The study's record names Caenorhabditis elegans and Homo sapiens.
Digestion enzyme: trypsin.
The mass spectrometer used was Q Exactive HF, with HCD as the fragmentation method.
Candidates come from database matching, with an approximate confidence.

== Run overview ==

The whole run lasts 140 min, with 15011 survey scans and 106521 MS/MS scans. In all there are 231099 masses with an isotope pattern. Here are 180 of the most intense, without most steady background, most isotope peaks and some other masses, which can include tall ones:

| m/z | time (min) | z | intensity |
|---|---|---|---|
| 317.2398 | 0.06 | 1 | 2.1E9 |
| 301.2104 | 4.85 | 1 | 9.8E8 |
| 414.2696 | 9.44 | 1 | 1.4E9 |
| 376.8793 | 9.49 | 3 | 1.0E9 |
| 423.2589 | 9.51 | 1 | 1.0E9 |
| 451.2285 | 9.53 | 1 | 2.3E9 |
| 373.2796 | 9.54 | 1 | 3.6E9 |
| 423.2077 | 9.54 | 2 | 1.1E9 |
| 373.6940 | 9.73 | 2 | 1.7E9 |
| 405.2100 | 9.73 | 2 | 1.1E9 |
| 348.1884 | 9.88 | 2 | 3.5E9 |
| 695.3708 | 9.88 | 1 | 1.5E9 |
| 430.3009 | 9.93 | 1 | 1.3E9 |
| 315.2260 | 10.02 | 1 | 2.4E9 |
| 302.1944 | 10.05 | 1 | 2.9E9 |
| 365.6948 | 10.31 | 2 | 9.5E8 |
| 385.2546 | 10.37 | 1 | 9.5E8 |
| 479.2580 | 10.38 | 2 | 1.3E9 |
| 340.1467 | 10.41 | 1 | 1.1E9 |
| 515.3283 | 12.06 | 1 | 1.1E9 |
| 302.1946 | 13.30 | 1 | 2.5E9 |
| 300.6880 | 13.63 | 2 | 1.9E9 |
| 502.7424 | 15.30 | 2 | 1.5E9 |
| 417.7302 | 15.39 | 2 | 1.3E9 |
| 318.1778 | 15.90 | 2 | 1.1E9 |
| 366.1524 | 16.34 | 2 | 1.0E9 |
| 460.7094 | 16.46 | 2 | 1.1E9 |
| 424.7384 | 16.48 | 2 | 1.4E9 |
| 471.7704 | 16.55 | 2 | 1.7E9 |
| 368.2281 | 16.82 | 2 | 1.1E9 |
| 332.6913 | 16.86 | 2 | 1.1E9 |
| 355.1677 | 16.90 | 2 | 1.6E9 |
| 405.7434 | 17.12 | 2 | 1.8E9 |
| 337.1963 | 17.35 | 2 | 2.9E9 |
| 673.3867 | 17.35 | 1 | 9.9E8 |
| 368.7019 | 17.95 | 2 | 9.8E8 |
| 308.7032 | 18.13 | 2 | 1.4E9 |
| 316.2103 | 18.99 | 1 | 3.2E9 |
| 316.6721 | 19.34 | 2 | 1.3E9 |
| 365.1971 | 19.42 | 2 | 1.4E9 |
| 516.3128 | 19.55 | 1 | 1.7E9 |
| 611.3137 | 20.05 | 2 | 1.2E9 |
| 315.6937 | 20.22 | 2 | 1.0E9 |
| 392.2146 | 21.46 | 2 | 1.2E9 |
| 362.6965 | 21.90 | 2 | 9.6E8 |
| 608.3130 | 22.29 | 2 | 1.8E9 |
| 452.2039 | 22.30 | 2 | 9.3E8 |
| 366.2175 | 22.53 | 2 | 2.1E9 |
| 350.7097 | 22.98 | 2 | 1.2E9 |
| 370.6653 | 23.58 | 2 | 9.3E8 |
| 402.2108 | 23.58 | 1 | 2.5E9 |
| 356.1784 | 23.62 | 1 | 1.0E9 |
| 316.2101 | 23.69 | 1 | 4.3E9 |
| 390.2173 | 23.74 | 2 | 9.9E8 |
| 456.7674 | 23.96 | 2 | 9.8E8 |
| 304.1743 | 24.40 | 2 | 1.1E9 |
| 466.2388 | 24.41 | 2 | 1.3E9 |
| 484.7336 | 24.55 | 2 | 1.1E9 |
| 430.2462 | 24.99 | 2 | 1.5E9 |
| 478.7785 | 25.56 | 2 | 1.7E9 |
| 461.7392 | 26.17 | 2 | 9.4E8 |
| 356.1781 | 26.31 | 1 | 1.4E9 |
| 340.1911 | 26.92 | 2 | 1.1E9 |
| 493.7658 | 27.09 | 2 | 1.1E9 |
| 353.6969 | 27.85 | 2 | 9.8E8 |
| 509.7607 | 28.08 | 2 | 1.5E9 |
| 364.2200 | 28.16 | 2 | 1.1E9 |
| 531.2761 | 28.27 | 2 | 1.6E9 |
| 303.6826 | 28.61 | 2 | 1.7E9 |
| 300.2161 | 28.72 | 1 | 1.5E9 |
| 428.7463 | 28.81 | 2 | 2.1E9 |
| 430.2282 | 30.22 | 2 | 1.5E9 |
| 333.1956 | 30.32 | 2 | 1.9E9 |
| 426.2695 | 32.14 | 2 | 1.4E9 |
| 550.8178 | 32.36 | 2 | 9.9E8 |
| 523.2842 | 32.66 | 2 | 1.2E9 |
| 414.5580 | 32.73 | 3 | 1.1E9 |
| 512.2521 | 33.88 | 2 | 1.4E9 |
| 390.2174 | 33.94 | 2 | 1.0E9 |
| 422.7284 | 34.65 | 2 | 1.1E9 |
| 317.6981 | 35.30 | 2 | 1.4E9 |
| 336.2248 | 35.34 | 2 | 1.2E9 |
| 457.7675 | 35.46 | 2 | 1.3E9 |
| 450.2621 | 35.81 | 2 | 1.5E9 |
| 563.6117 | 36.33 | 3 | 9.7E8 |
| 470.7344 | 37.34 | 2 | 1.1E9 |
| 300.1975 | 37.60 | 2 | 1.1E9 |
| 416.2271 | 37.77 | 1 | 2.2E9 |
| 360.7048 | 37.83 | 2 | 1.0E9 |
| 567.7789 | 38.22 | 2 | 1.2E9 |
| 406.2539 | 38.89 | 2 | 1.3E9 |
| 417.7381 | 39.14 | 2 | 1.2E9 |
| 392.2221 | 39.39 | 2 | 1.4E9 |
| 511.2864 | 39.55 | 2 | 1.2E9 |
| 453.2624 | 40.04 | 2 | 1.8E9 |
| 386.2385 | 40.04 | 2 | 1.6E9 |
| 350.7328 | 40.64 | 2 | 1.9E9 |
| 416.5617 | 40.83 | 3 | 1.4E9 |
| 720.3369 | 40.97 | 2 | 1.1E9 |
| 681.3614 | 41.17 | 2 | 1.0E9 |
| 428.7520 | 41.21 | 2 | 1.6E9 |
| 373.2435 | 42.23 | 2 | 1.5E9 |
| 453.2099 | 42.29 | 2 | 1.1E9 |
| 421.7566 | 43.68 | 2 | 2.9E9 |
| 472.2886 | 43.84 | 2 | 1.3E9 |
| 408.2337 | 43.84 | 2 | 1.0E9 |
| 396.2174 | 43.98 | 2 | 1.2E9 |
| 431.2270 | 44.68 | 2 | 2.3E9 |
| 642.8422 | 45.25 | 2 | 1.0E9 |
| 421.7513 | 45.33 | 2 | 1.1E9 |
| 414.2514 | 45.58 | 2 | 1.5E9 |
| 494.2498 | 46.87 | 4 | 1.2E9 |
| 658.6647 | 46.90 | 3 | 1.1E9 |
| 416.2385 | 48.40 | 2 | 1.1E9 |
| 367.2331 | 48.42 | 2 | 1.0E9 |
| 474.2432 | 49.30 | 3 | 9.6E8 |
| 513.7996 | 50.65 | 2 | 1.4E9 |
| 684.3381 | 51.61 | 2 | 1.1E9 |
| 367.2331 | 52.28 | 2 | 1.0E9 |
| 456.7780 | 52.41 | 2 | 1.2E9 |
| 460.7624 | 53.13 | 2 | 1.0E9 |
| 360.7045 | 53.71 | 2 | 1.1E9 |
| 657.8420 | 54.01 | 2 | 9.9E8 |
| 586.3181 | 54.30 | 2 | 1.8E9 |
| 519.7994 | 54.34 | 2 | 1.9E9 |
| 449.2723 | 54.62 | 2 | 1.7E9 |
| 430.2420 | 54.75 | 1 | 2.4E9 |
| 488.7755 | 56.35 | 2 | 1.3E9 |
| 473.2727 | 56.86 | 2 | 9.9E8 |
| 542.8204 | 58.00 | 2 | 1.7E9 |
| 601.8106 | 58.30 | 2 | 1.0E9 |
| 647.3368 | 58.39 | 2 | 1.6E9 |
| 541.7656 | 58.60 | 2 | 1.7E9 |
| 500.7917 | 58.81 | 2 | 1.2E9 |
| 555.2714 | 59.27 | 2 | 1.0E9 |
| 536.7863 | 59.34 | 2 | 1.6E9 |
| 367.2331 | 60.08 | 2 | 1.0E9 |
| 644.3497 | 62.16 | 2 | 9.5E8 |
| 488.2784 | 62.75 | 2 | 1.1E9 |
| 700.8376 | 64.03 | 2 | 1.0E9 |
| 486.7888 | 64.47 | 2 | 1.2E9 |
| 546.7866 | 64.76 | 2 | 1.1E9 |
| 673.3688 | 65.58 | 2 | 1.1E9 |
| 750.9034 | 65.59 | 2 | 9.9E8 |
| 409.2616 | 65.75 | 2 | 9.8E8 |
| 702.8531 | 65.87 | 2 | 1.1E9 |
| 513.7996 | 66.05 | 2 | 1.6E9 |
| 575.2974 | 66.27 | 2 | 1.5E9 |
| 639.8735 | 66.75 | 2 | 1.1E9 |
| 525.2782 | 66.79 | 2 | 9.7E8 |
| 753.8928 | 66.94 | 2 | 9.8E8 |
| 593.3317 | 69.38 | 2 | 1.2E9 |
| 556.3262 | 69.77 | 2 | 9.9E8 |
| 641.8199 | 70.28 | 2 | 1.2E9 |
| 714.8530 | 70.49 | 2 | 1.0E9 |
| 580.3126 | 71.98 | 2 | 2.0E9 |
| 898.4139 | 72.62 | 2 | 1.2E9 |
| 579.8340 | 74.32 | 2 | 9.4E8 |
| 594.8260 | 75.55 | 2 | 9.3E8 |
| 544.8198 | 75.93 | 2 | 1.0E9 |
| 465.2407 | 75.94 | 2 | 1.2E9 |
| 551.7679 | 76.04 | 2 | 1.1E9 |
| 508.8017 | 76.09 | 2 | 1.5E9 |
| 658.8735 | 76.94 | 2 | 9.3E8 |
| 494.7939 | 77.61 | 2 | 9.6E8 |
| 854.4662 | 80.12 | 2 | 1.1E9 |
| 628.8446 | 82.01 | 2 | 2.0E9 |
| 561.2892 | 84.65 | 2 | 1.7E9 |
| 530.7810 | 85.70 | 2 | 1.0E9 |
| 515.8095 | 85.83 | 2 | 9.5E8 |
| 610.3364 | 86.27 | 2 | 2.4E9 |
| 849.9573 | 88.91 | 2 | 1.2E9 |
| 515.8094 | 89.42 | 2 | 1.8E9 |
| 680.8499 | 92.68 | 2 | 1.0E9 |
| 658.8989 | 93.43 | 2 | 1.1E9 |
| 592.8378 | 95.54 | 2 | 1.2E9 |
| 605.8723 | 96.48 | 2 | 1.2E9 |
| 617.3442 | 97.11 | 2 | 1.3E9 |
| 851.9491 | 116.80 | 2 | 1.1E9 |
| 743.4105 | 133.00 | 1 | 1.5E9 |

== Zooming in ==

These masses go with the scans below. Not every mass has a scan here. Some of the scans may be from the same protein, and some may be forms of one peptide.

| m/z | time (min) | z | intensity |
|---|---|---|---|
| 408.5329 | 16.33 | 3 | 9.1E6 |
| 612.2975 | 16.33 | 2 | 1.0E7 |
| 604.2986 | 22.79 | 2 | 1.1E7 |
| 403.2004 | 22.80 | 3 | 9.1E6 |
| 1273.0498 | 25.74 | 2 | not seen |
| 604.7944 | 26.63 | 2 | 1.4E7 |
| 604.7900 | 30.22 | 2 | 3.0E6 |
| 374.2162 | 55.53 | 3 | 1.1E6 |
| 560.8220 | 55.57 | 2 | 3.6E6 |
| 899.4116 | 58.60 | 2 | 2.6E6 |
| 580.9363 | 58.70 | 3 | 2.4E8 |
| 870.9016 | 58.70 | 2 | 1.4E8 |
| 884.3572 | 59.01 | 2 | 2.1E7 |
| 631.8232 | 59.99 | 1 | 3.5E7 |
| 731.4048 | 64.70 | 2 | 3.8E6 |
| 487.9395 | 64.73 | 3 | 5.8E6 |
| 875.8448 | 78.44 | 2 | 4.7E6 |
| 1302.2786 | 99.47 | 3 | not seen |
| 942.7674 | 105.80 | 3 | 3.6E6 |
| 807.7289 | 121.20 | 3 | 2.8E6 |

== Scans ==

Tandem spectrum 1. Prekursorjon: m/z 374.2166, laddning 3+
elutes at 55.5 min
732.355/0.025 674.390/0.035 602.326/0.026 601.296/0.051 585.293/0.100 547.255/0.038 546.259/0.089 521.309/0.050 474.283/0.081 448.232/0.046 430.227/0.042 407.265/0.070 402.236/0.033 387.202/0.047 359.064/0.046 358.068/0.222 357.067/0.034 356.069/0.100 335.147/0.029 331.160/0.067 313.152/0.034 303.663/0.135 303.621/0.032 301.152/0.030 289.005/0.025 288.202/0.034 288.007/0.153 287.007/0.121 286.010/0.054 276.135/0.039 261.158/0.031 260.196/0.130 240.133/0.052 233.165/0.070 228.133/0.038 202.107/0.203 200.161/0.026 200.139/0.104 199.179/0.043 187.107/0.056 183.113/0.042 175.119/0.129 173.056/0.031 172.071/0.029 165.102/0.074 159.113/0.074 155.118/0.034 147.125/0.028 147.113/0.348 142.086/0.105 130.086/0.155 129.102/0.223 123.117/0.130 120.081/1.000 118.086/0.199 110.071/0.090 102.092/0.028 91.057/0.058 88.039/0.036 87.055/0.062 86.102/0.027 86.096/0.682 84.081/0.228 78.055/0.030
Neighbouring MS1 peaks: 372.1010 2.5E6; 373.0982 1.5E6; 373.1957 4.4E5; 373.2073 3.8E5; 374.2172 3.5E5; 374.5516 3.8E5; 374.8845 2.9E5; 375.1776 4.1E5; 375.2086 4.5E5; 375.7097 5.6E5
Proposed peptide: K(+58.01)SGVGNIFIK
Match confidence: 75%
Next best: something else, 25%
From: Polyadenylate-binding protein 1 (PABPC1, P11940, Homo sapiens) (or a close relative), if the peptide is right
Assignments: Imm-F 120.081, Imm-L/I 86.096, y1 147.113, Imm-K-NH3 84.081, y1-H2O 129.102, y1-NH3 130.086, y2 260.196, internal NI-CO 200.139, a1 159.113, internal IF-CO 233.165, y3 407.265, b3 331.160, Imm-N 87.055, b6 601.296, b4 430.227, internal NI 228.133, y6-NH3 674.390, b3-H2O 313.152, a4 402.236, internal IF 261.158, b6²⁺ 301.152, internal GN 172.071

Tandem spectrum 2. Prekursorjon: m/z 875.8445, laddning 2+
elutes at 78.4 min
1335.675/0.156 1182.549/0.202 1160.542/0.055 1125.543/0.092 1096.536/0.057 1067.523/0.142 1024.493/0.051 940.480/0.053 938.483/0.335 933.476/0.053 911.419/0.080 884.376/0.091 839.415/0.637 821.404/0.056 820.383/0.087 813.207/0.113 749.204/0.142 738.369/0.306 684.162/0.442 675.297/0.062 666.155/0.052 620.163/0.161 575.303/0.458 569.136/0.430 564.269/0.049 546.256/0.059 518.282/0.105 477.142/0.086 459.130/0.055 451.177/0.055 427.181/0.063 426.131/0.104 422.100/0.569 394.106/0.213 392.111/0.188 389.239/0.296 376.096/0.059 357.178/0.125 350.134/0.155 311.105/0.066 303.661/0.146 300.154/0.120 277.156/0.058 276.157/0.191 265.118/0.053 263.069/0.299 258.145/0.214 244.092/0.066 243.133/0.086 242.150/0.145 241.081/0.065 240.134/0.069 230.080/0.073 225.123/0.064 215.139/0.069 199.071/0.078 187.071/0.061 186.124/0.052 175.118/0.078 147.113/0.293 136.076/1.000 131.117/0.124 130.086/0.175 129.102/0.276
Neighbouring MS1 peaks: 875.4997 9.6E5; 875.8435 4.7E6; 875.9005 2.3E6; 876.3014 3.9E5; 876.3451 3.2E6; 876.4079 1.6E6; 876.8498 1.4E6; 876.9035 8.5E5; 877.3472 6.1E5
Proposed peptide: C(+39.99)DYM(+15.99)DEVTYGELEK
Match confidence: 70%
Next best: something else, 30%
From: Heterogeneous nuclear ribonucleoprotein U-like protein 2 (HNRNPUL2, Q1KMD3, Homo sapiens), if the peptide is right
Assignments: Imm-Y 136.076, y7 839.415, b3 422.100, y5 575.303, b5 684.162, b4 569.136, y8 938.483, y6 738.369, internal M(+15.99)D 263.069, y3 389.239, y1 147.113, y1-H2O 129.102, y2-H2O 258.145, a3 394.106, y10 1182.549, y2 276.157, internal M(+15.99)DE 392.111, y1-NH3 130.086, b5-CH4SO 620.163, internal YGE 350.134, y9 1067.523, b6-CH4SO 749.204, internal GEL 300.154, b6 813.207, y4 518.282, internal DYM(+15.99) 426.131, internal EL 243.133, internal EL-CO 215.139, internal YM(+15.99) 311.105, internal EL-H2O 225.123, internal GE 187.071, y7-H2O 821.404, internal TY 265.118, b5-H2O 666.155

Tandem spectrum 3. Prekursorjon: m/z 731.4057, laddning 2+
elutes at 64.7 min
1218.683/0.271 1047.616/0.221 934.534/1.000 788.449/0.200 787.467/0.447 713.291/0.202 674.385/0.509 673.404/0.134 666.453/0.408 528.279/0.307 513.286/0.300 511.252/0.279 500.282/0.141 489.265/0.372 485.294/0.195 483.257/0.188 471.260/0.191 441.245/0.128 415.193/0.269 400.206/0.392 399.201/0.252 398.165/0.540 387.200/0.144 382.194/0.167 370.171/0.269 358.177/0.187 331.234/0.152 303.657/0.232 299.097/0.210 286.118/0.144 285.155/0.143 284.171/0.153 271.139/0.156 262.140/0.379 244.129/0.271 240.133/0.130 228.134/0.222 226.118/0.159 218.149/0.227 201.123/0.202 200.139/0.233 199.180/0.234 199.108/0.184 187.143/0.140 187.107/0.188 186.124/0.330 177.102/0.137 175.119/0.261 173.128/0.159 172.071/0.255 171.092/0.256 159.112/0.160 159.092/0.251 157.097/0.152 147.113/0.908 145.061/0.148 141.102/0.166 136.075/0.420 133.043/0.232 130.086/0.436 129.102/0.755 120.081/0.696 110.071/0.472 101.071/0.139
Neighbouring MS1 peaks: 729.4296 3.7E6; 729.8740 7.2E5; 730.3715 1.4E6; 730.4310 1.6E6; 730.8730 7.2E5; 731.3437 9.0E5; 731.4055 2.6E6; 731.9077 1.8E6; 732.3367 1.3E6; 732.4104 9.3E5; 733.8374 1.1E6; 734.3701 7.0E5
Proposed peptide: SGVGNIFIK(+57.02)NLDK
Match confidence: 90%
From: Polyadenylate-binding protein 1 (PABPC1, P11940, Homo sapiens) (or a close relative)
Assignments: y7 934.534, y1 147.113, y1-H2O 129.102, Imm-F 120.081, b5-NH3 398.165, y5 674.385, y6 787.467, y1-NH3 130.086, y2 262.140, y4 489.265, b6 528.279, b6-NH3 511.252, b3 244.129, y10 1218.683, b5 415.193, internal GN 172.071, internal NI-CO 200.139, internal NI 228.134, y8 1047.616, y4-H2O 471.260, b3-H2O 226.118, internal VGN 271.139, internal GV 157.097, b2 145.061, a5 387.200, internal GNI 285.155, a6 500.282

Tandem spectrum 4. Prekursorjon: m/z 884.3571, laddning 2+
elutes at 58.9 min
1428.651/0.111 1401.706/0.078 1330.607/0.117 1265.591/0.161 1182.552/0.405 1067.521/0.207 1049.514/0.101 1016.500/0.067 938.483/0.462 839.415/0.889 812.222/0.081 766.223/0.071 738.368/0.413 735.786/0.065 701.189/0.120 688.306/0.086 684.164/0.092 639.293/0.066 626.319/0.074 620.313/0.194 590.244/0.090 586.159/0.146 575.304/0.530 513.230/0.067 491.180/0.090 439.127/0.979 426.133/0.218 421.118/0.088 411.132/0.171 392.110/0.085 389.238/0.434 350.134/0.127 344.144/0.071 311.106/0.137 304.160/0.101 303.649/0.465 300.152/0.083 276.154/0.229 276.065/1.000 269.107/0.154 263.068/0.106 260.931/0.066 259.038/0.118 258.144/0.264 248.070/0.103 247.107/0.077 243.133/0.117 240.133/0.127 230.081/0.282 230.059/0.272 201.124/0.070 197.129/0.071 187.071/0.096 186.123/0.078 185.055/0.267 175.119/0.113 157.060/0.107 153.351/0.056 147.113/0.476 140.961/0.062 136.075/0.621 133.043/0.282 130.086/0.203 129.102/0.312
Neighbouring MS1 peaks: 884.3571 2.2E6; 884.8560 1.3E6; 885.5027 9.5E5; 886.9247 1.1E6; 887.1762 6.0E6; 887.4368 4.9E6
Proposed peptide: C(+57.02)DYM(+15.99)DEVTYGELEK
Match confidence: 99%
From: Heterogeneous nuclear ribonucleoprotein U-like protein 2 (HNRNPUL2, Q1KMD3, Homo sapiens)
Assignments: b2 276.065, b3 439.127, y7 839.415, Imm-Y 136.075, y5 575.304, y1 147.113, y8 938.483, y3 389.238, y6 738.368, y10 1182.552, y1-H2O 129.102, a1 133.043, y2-H2O 258.144, y2 276.154, internal DYM(+15.99) 426.133, y9 1067.521, y1-NH3 130.086, a3 411.132, y11-CH4SO 1265.591, b4 586.159, internal YM(+15.99) 311.106, internal YGE 350.134, b5 701.189, internal EL 243.133, y12-CH4SO 1428.651, internal M(+15.99)D 263.068, a2 248.070, y9-H2O 1049.514, internal GE 187.071, internal M(+15.99)DEV 491.180, b3-H2O 421.118, internal M(+15.99)DE 392.110, b6-H2O 812.222, internal DEV 344.144, internal VT 201.124

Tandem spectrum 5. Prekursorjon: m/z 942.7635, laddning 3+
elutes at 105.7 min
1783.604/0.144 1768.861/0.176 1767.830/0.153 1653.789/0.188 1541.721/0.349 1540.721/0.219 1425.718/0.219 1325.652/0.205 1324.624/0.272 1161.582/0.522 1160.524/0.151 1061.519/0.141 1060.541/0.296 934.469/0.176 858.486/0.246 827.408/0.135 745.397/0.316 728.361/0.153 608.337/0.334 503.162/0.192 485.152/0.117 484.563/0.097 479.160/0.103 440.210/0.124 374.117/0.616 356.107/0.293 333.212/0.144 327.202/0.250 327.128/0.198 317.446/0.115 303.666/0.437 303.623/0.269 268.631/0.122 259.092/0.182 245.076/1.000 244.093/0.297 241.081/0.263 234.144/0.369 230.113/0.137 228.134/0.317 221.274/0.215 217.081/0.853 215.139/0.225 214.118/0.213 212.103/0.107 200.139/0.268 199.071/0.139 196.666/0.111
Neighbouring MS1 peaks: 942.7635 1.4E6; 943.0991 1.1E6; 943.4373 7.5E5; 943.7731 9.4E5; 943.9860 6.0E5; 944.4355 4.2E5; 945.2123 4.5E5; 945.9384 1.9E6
Proposed peptide: DEEEDQTLVNLDTYTSDLHFQVSK
Match confidence: 90%
From: Heterogeneous nuclear ribonucleoprotein U-like protein 2 (HNRNPUL2, Q1KMD3, Homo sapiens)
Assignments: b2 245.076, a2 217.081, b3 374.117, y10 1161.582, y2 234.144, y13 iso1 1541.721, y5 608.337, internal NL 228.134, y6 745.397, internal DQ 244.093, y9 1060.541, b3-H2O 356.107, internal NL-CO 200.139, internal EE-H2O 241.081, internal LVN 327.202, y7 858.486, internal TL 215.139, y13 1540.721, internal VN 214.118, b4 503.162, y14 1653.789, internal EE 259.092, y6-NH3 728.361, y15 1767.830, y3 333.212, internal QT 230.113, y14²⁺ 827.408, b4-H2O 485.152, internal QT-H2O 212.103

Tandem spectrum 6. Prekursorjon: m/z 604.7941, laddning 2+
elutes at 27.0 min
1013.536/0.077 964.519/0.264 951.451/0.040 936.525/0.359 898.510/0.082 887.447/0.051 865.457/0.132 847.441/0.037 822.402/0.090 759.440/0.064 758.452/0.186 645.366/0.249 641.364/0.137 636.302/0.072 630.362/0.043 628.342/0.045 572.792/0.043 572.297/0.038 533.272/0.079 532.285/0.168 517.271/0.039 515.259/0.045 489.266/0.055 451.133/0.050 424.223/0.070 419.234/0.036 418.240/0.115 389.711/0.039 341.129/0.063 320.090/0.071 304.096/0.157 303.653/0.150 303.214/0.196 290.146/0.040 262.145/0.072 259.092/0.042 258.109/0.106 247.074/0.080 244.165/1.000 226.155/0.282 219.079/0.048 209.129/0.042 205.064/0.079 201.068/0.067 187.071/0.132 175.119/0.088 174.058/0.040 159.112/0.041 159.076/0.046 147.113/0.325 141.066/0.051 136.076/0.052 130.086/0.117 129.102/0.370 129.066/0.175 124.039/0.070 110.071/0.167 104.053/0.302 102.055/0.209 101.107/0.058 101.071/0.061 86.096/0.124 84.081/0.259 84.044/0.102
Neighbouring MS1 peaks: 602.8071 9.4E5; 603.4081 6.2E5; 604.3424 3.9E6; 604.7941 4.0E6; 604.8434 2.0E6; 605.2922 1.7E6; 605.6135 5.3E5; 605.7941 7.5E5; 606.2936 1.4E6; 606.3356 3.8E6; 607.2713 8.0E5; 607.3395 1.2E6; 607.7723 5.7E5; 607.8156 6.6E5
Proposed peptide: MN(+0.98)GM(+15.99)LLNDRK
Match confidence: 85%
Next best: M(+15.99)N(+0.98)GMLLNDRK, 5%
From: Polyadenylate-binding protein 1 (PABPC1, P11940, Homo sapiens) (or a close relative)
Assignments under the best match: y1-H2O 129.102, y1 147.113, Imm-M 104.053, Imm-K-NH3 84.081, y5 645.366, y2 303.214, y6 758.452, y4 532.285, b3 304.096, Imm-L/I 86.096, y1-NH3 130.086, y3 418.240, y8-CH4SO 898.510, b2 247.074, y9-CH4SO 1013.536, internal N(+0.98)GM(+15.99) 320.090, Imm-K 101.107, b4 451.133, a2 219.079, y5-NH3 628.342, y4-NH3 515.259, parent-CH4SO²⁺ 572.792

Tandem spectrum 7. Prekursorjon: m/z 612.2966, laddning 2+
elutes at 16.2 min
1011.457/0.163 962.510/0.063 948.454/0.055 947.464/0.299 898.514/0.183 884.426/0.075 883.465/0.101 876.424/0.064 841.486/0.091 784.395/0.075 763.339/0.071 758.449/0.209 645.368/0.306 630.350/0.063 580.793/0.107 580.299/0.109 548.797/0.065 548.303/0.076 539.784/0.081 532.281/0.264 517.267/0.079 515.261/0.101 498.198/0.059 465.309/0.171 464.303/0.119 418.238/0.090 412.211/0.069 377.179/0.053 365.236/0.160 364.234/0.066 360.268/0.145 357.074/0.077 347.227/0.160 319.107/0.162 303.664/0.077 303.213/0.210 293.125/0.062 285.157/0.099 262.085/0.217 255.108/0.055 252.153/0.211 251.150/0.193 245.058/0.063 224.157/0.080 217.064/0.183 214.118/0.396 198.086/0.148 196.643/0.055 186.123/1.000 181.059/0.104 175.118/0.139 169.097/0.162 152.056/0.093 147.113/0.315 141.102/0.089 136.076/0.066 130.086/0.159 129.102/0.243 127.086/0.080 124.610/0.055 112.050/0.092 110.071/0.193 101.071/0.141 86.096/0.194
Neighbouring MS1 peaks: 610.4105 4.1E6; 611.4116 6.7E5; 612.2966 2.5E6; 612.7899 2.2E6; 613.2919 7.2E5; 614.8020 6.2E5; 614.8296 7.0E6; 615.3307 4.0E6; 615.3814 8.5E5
Against scan 6, this peptide measures about 15.01 Da heavier. Recurring here: that scan's y1, y2, y3, y4, y5 and y6. Shifted by that mass: that scan's b2 to 262.085, b3 to 319.107.
Proposed peptide: M(+15.99)NGM(+15.99)LLNDRK
Match confidence: 99%
From: Polyadenylate-binding protein 1 (PABPC1, P11940, Homo sapiens) (or a close relative)
Assignments: y1 147.113, y5 645.368, y4 532.281, y1-H2O 129.102, b2 262.085, y2 303.213, y6 758.449, Imm-L/I 86.096, y8-CH4SO 898.514, b3 319.107, y1-NH3 130.086, b2-CH4SO 198.086, parent-CH4SO²⁺ 580.299, y4-NH3 515.261, y7-CH4SO 841.486, y3 418.238, b2-NH3 245.058, y8 962.510, b3-CH4SO 255.108

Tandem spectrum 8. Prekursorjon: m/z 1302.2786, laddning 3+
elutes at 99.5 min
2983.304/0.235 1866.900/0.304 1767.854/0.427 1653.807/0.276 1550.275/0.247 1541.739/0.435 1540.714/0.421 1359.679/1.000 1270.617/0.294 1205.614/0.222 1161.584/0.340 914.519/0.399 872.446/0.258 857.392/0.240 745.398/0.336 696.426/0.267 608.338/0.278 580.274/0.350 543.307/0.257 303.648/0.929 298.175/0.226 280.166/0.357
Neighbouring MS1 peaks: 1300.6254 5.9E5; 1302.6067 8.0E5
Proposed peptide: SPLPPEEEAKDEEEDQTLVNLDTYTSDLHFQVSK at M+1
Match confidence: 55%
Next best: something else, 45%
From: Heterogeneous nuclear ribonucleoprotein U-like protein 2 (HNRNPUL2, Q1KMD3, Homo sapiens), if the peptide is right
Assignments: y15 1767.854, y13 1540.714, b3-H2O 280.166, y10 1161.584, y6 745.398, y16 1866.900, y5 608.338, y14 1653.807, b3 298.175

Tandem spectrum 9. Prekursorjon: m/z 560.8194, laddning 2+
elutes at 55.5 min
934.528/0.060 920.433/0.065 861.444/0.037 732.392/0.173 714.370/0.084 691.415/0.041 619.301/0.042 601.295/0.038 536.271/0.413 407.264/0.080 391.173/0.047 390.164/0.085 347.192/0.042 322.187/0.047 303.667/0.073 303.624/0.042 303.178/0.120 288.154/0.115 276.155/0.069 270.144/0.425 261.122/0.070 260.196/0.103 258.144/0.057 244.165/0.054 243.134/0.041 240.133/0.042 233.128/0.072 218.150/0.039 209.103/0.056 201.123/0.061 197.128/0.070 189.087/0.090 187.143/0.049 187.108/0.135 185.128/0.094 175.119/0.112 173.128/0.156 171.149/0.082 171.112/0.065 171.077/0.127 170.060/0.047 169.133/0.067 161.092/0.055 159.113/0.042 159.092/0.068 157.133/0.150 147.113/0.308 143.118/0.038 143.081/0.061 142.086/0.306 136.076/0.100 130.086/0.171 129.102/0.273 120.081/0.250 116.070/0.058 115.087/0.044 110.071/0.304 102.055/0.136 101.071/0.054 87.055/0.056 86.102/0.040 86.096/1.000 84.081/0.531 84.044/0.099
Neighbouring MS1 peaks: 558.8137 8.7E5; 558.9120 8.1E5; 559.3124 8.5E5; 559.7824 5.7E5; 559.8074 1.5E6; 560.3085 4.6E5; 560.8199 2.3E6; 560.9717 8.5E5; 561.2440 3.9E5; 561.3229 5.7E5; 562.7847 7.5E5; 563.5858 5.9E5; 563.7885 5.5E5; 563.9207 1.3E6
Proposed peptide: K(+58.01)SGVGNIFIK
Match confidence: 75%
Next best: something else, 25%
From: Polyadenylate-binding protein 1 (PABPC1, P11940, Homo sapiens) (or a close relative), if the peptide is right
Assignments: Imm-L/I 86.096, Imm-K-NH3 84.081, y1 147.113, y1-H2O 129.102, Imm-F 120.081, y1-NH3 130.086, y2 260.196, b7 714.370, y3 407.264, y9 934.528, Imm-N 87.055, a1 159.113, y6 691.415, b6 601.295, b8 861.444

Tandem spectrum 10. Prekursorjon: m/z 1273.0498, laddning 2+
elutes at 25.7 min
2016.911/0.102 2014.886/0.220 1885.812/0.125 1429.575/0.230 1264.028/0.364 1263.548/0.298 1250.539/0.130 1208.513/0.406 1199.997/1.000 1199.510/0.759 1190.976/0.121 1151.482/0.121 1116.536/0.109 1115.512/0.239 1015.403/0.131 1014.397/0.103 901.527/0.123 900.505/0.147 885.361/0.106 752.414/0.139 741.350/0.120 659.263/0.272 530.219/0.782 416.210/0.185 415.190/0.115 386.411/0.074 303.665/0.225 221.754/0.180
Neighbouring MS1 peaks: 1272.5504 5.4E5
Proposed peptide: REEDEPEERSGDETPGSEVPGDK at M+1
Match confidence: 90%
From: Heterogeneous nuclear ribonucleoprotein U-like protein 2 (HNRNPUL2, Q1KMD3, Homo sapiens)
Assignments: b4 530.219, b22²⁺ 1199.510, parent-NH3²⁺ 1264.028, parent-H2O²⁺ 1263.548, b5 659.263, y11 1115.512, b12 1429.575, y19 2014.886, y4 416.210, b18²⁺ 1015.403, y18 1885.812, b22-NH3²⁺ 1190.976, b3 415.190, b7 885.361, b8 1014.397

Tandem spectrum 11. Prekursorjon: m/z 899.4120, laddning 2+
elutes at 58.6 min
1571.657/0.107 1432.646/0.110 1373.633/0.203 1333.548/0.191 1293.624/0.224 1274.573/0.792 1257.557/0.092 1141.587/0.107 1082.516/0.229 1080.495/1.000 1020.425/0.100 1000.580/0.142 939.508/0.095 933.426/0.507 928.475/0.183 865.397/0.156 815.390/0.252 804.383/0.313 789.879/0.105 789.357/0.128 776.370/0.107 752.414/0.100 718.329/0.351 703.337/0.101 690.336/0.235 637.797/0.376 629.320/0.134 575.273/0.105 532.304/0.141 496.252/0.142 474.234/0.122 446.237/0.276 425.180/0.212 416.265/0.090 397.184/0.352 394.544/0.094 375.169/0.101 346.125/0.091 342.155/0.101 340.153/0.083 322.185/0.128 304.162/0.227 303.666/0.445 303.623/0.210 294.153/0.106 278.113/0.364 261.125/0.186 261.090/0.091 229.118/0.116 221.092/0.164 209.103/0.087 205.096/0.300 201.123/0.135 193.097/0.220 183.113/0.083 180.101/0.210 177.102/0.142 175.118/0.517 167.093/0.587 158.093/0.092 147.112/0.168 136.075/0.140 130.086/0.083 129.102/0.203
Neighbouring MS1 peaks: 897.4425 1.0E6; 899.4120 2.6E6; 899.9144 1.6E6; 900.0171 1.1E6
Proposed peptide: GYGFVH(+57.02)FETQEAAER
Match confidence: 90%
From: Polyadenylate-binding protein 1 (PABPC1, P11940, Homo sapiens)
Assignments: y9 1080.495, y10 1274.573, y1 175.118, y8 933.426, y10²⁺ 637.797, b3 278.113, a4 397.184, b6 718.329, y7 804.383, internal GF 205.096, y4 446.237, a6 690.336, y2 304.162, a2 193.097, b4 425.180, y11 1373.633, b2 221.092, b7 865.397, internal GF-CO 177.102, Imm-Y 136.075, y13²⁺ 789.357, internal VH(+57.02) 294.153, y5 575.273, internal H(+57.02)F 342.155, y6 703.337, y10-NH3 1257.557, y1-NH3 158.093

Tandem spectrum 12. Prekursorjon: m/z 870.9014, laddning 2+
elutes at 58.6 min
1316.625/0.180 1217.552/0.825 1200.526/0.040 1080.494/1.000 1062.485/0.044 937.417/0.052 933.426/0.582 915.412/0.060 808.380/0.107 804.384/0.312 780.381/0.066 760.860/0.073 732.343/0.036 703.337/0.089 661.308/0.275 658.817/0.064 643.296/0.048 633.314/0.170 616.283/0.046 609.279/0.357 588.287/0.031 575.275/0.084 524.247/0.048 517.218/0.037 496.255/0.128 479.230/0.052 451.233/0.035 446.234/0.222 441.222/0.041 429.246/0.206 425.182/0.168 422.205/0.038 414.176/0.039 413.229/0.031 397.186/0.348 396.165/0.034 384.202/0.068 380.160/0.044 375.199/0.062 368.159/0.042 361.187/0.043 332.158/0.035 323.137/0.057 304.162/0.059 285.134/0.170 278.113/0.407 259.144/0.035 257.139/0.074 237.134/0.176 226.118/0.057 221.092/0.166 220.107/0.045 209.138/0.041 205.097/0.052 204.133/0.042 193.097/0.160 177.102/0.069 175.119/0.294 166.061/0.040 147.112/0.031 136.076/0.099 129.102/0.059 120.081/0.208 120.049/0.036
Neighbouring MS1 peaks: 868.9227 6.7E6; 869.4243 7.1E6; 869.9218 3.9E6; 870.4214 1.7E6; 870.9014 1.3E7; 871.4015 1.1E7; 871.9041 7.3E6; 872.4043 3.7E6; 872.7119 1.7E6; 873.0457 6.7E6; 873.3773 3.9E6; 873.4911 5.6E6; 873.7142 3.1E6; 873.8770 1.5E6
Relative to scan 11, this peptide measures about 57.02 Da lighter. The peaks in common include scan 11's y1, y2, y4, y5, y6, y7, y8 and y9. Moved by the same mass, divided by the ion's charge: scan 11's b6 to 661.308, b7 to 808.380, y10 to 1217.552, y10²⁺ to 609.279, y11 to 1316.625.
Proposed peptide: GYGFVHFETQEAAER
Match confidence: 99%
From: Polyadenylate-binding protein 1 (PABPC1, P11940, Homo sapiens)
Assignments: y9 1080.494, y10 1217.552, y8 933.426, b3 278.113, y10²⁺ 609.279, a4 397.186, y7 804.384, y1 175.119, b6 661.308, y4 446.234, Imm-F 120.081, y11 1316.625, internal VH 237.134, a6 633.314, internal HF 285.134, b4 425.182, b2 221.092, a2 193.097, a5 496.255, b7 808.380, Imm-Y 136.076, y6 703.337, y5 575.275, internal HF-CO 257.139, y13²⁺ 760.860, internal GF-CO 177.102, internal FVH 384.202, a7 780.381, y11²⁺ 658.817, y3 375.199, y8-H2O 915.412, y2 304.162, b8 937.417, internal GF 205.097, b6-H2O 643.296, b5 524.247, y9-H2O 1062.485, internal YGF 368.159, internal VH-CO 209.138, internal GFVH 441.222, y10-NH3 1200.526, internal HFE 414.176, y12²⁺ 732.343, internal HFE-H2O 396.165

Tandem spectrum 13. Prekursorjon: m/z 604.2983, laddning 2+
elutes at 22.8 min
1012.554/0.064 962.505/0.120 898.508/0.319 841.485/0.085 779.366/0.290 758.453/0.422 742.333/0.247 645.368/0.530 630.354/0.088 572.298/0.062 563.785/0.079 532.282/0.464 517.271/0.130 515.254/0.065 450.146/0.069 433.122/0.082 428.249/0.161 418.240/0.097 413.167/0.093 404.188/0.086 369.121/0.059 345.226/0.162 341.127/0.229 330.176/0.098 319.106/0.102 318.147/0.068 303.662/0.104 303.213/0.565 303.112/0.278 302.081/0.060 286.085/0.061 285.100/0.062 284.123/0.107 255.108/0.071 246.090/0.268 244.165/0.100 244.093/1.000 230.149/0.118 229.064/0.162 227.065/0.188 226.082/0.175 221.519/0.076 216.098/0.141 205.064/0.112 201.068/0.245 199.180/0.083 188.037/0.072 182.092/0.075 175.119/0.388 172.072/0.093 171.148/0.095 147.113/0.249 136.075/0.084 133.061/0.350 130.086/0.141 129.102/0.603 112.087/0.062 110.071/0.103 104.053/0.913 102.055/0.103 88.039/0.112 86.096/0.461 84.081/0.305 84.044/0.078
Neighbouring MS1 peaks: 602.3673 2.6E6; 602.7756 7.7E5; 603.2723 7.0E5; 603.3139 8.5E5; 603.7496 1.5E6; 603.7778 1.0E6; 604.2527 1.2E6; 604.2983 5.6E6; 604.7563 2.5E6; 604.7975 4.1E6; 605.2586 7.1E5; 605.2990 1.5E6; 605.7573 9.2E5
Compared with scan 7, this peptide measures about 16.00 Da lighter. Recurring here: that scan's y1, y2, y3, y4, y5, y6 and y8. Moved by the same mass: that scan's b2 to 246.090, b3 to 303.112.
Proposed peptide: MNGM(+15.99)LLNDRK
Match confidence: 99%
From: Polyadenylate-binding protein 1 (PABPC1, P11940, Homo sapiens) (or a close relative)
Assignments: Imm-M 104.053, y1-H2O 129.102, y2 303.213, y5 645.368, y4 532.282, Imm-L/I 86.096, y6 758.453, y8-CH4SO 898.508, Imm-K-NH3 84.081, b3 303.112, b2 246.090, y1 147.113, b2-NH3 229.064, y1-NH3 130.086, y8 962.505, Imm-D 88.039, internal NGM(+15.99) 319.106, y3 418.240, y7-CH4SO 841.485, b4-NH3 433.122, b4 450.146, internal GM(+15.99)L 318.147, y4-NH3 515.254, y9-CH4SO 1012.554, parent-CH4SO²⁺ 572.298, b3-H2O 285.100, Imm-R-NH3 112.087, b3-NH3 286.085

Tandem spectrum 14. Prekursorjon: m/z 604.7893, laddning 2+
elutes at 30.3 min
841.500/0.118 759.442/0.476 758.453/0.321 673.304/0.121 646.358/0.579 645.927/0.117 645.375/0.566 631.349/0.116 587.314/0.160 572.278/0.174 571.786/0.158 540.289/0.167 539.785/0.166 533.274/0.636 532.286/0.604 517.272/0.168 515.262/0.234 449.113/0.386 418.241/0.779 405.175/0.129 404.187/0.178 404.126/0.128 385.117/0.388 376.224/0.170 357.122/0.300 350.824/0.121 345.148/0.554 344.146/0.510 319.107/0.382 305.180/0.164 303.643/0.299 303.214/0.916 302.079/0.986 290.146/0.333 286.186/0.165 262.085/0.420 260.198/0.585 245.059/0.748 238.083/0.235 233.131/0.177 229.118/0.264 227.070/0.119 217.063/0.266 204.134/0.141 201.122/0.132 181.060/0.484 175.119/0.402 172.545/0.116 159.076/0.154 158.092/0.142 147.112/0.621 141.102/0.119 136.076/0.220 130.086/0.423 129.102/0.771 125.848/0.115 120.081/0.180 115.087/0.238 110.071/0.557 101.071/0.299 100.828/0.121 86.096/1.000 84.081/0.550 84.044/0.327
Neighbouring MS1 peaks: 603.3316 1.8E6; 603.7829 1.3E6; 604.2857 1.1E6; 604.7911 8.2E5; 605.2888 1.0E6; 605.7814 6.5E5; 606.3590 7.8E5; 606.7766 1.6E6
Same precursor as scan 6, but 3 min later. A modification may sit on another residue here, which would move the fragments between the two sites. Recurring here: that scan's y1, y2 and y3.
Proposed peptide: M(+15.99)NGMLLN(+0.98)DRK
Match confidence: 90%
From: Polyadenylate-binding protein 1 (PABPC1, P11940, Homo sapiens) (or a close relative)
Assignments: Imm-L/I 86.096, b3-NH3 302.079, y2 303.214, y3 418.241, y1-H2O 129.102, b2-NH3 245.059, y4 533.274, y1 147.112, y5 646.358, Imm-K-NH3 84.081, internal LN(+0.98)D 344.146, y6 759.442, y1-NH3 130.086, b2 262.085, b3 319.107, y4-H2O 515.262, y2-NH3 286.186

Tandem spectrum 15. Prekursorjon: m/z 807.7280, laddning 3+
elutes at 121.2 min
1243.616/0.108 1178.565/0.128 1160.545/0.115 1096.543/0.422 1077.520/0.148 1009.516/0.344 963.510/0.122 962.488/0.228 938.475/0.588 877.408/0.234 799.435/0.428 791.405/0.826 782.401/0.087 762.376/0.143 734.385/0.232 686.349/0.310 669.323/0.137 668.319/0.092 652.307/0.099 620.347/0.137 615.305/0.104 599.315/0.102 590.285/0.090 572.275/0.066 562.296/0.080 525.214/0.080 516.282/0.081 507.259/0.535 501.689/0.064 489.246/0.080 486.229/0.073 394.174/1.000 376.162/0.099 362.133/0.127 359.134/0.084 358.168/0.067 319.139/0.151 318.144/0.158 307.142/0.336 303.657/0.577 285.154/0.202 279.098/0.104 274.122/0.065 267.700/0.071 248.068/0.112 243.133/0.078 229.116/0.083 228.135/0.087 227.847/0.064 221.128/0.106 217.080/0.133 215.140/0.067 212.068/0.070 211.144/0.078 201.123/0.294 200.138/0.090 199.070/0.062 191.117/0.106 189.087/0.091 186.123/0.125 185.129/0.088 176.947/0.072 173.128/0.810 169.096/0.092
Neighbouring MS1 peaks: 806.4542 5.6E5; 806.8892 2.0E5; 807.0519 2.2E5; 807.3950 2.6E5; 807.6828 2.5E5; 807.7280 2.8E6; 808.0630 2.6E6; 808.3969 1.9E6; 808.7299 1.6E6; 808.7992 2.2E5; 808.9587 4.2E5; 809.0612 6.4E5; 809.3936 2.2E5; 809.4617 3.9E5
Proposed peptide: SIDNK(+57.02)ALYDTFSAFGNILSC(+57.02)K
Match confidence: 75%
Next best: something else, 25%
From: Polyadenylate-binding protein 1 (PABPC1, P11940, Homo sapiens) (or a close relative), if the peptide is right
Assignments: y3 394.174, y7 791.405, a2 173.128, y8 938.475, y4 507.259, b7 799.435, y10 1096.543, y9 1009.516, y2 307.142, b6 686.349, b2 201.123, y6 734.385, b8 962.488, internal GNI 285.154, internal FGN 319.139, b9 1077.520, y5 620.347, b6-NH3 669.323, internal DT 217.080, b10 1178.565, b10-H2O 1160.545, internal SC(+57.02) 248.068, y11 1243.616, internal YD 279.098, b5 615.305, y3-H2O 376.162, internal DT-CO 189.087, internal NI-CO 200.138, internal AL 185.129, b7-NH3 782.401, internal NI 228.135, internal ID 229.116, y4-H2O 489.246, internal DNK(+57.02)A 486.229, internal DT-H2O 199.070

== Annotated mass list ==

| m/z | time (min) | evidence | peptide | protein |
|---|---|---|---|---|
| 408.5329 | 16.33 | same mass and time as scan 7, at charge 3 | M(+15.99)NGM(+15.99)LLNDRK | PABPC1 (or a close relative) |
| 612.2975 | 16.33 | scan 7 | M(+15.99)NGM(+15.99)LLNDRK | PABPC1 (or a close relative) |
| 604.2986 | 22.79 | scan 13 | MNGM(+15.99)LLNDRK | PABPC1 (or a close relative) |
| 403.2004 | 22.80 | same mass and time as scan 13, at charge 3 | MNGM(+15.99)LLNDRK | PABPC1 (or a close relative) |
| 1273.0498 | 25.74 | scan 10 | REEDEPEERSGDETPGSEVPGDK at M+1 | HNRNPUL2 |
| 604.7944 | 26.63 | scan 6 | MN(+0.98)GM(+15.99)LLNDRK (site uncertain) | PABPC1 (or a close relative) |
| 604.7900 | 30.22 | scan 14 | M(+15.99)NGMLLN(+0.98)DRK | PABPC1 (or a close relative) |
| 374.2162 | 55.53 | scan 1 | K(+58.01)SGVGNIFIK (uncertain) | PABPC1 (or a close relative), if the peptide is right |
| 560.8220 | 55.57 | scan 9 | K(+58.01)SGVGNIFIK (uncertain) | PABPC1 (or a close relative), if the peptide is right |
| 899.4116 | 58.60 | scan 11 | GYGFVH(+57.02)FETQEAAER | PABPC1 |
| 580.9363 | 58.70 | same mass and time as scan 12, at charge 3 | GYGFVHFETQEAAER | PABPC1 |
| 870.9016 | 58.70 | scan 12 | GYGFVHFETQEAAER | PABPC1 |
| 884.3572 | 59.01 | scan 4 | C(+57.02)DYM(+15.99)DEVTYGELEK | HNRNPUL2 |
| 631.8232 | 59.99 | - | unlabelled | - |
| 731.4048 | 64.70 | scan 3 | SGVGNIFIK(+57.02)NLDK | PABPC1 (or a close relative) |
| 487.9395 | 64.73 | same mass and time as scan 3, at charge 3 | SGVGNIFIK(+57.02)NLDK | PABPC1 (or a close relative) |
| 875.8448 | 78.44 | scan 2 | C(+39.99)DYM(+15.99)DEVTYGELEK (uncertain) | HNRNPUL2, if the peptide is right |
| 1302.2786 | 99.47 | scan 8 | SPLPPEEEAKDEEEDQTLVNLDTYTSDLHFQVSK at M+1 (uncertain) | HNRNPUL2, if the peptide is right |
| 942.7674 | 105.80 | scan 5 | DEEEDQTLVNLDTYTSDLHFQVSK | HNRNPUL2 |
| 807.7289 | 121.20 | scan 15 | SIDNK(+57.02)ALYDTFSAFGNILSC(+57.02)K (uncertain) | PABPC1 (or a close relative), if the peptide is right |

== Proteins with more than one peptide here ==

- Scans 3, 6, 7, 11, 12, 13 and 14: 3 peptides of Polyadenylate-binding protein 1 (PABPC1, P11940, Homo sapiens). These scans cover residues 96-108, 139-153 and 158-167 of its 636 residues. 2 of the peptides could also come from a close relative. Scans 1, 9 and 15 may belong here too.
- Scans 4, 5 and 10: 3 peptides of Heterogeneous nuclear ribonucleoprotein U-like protein 2 (HNRNPUL2, Q1KMD3, Homo sapiens). These scans cover residues 152-174, 238-261 and 602-615 of its 747 residues. Scans 2 and 8 may belong here too.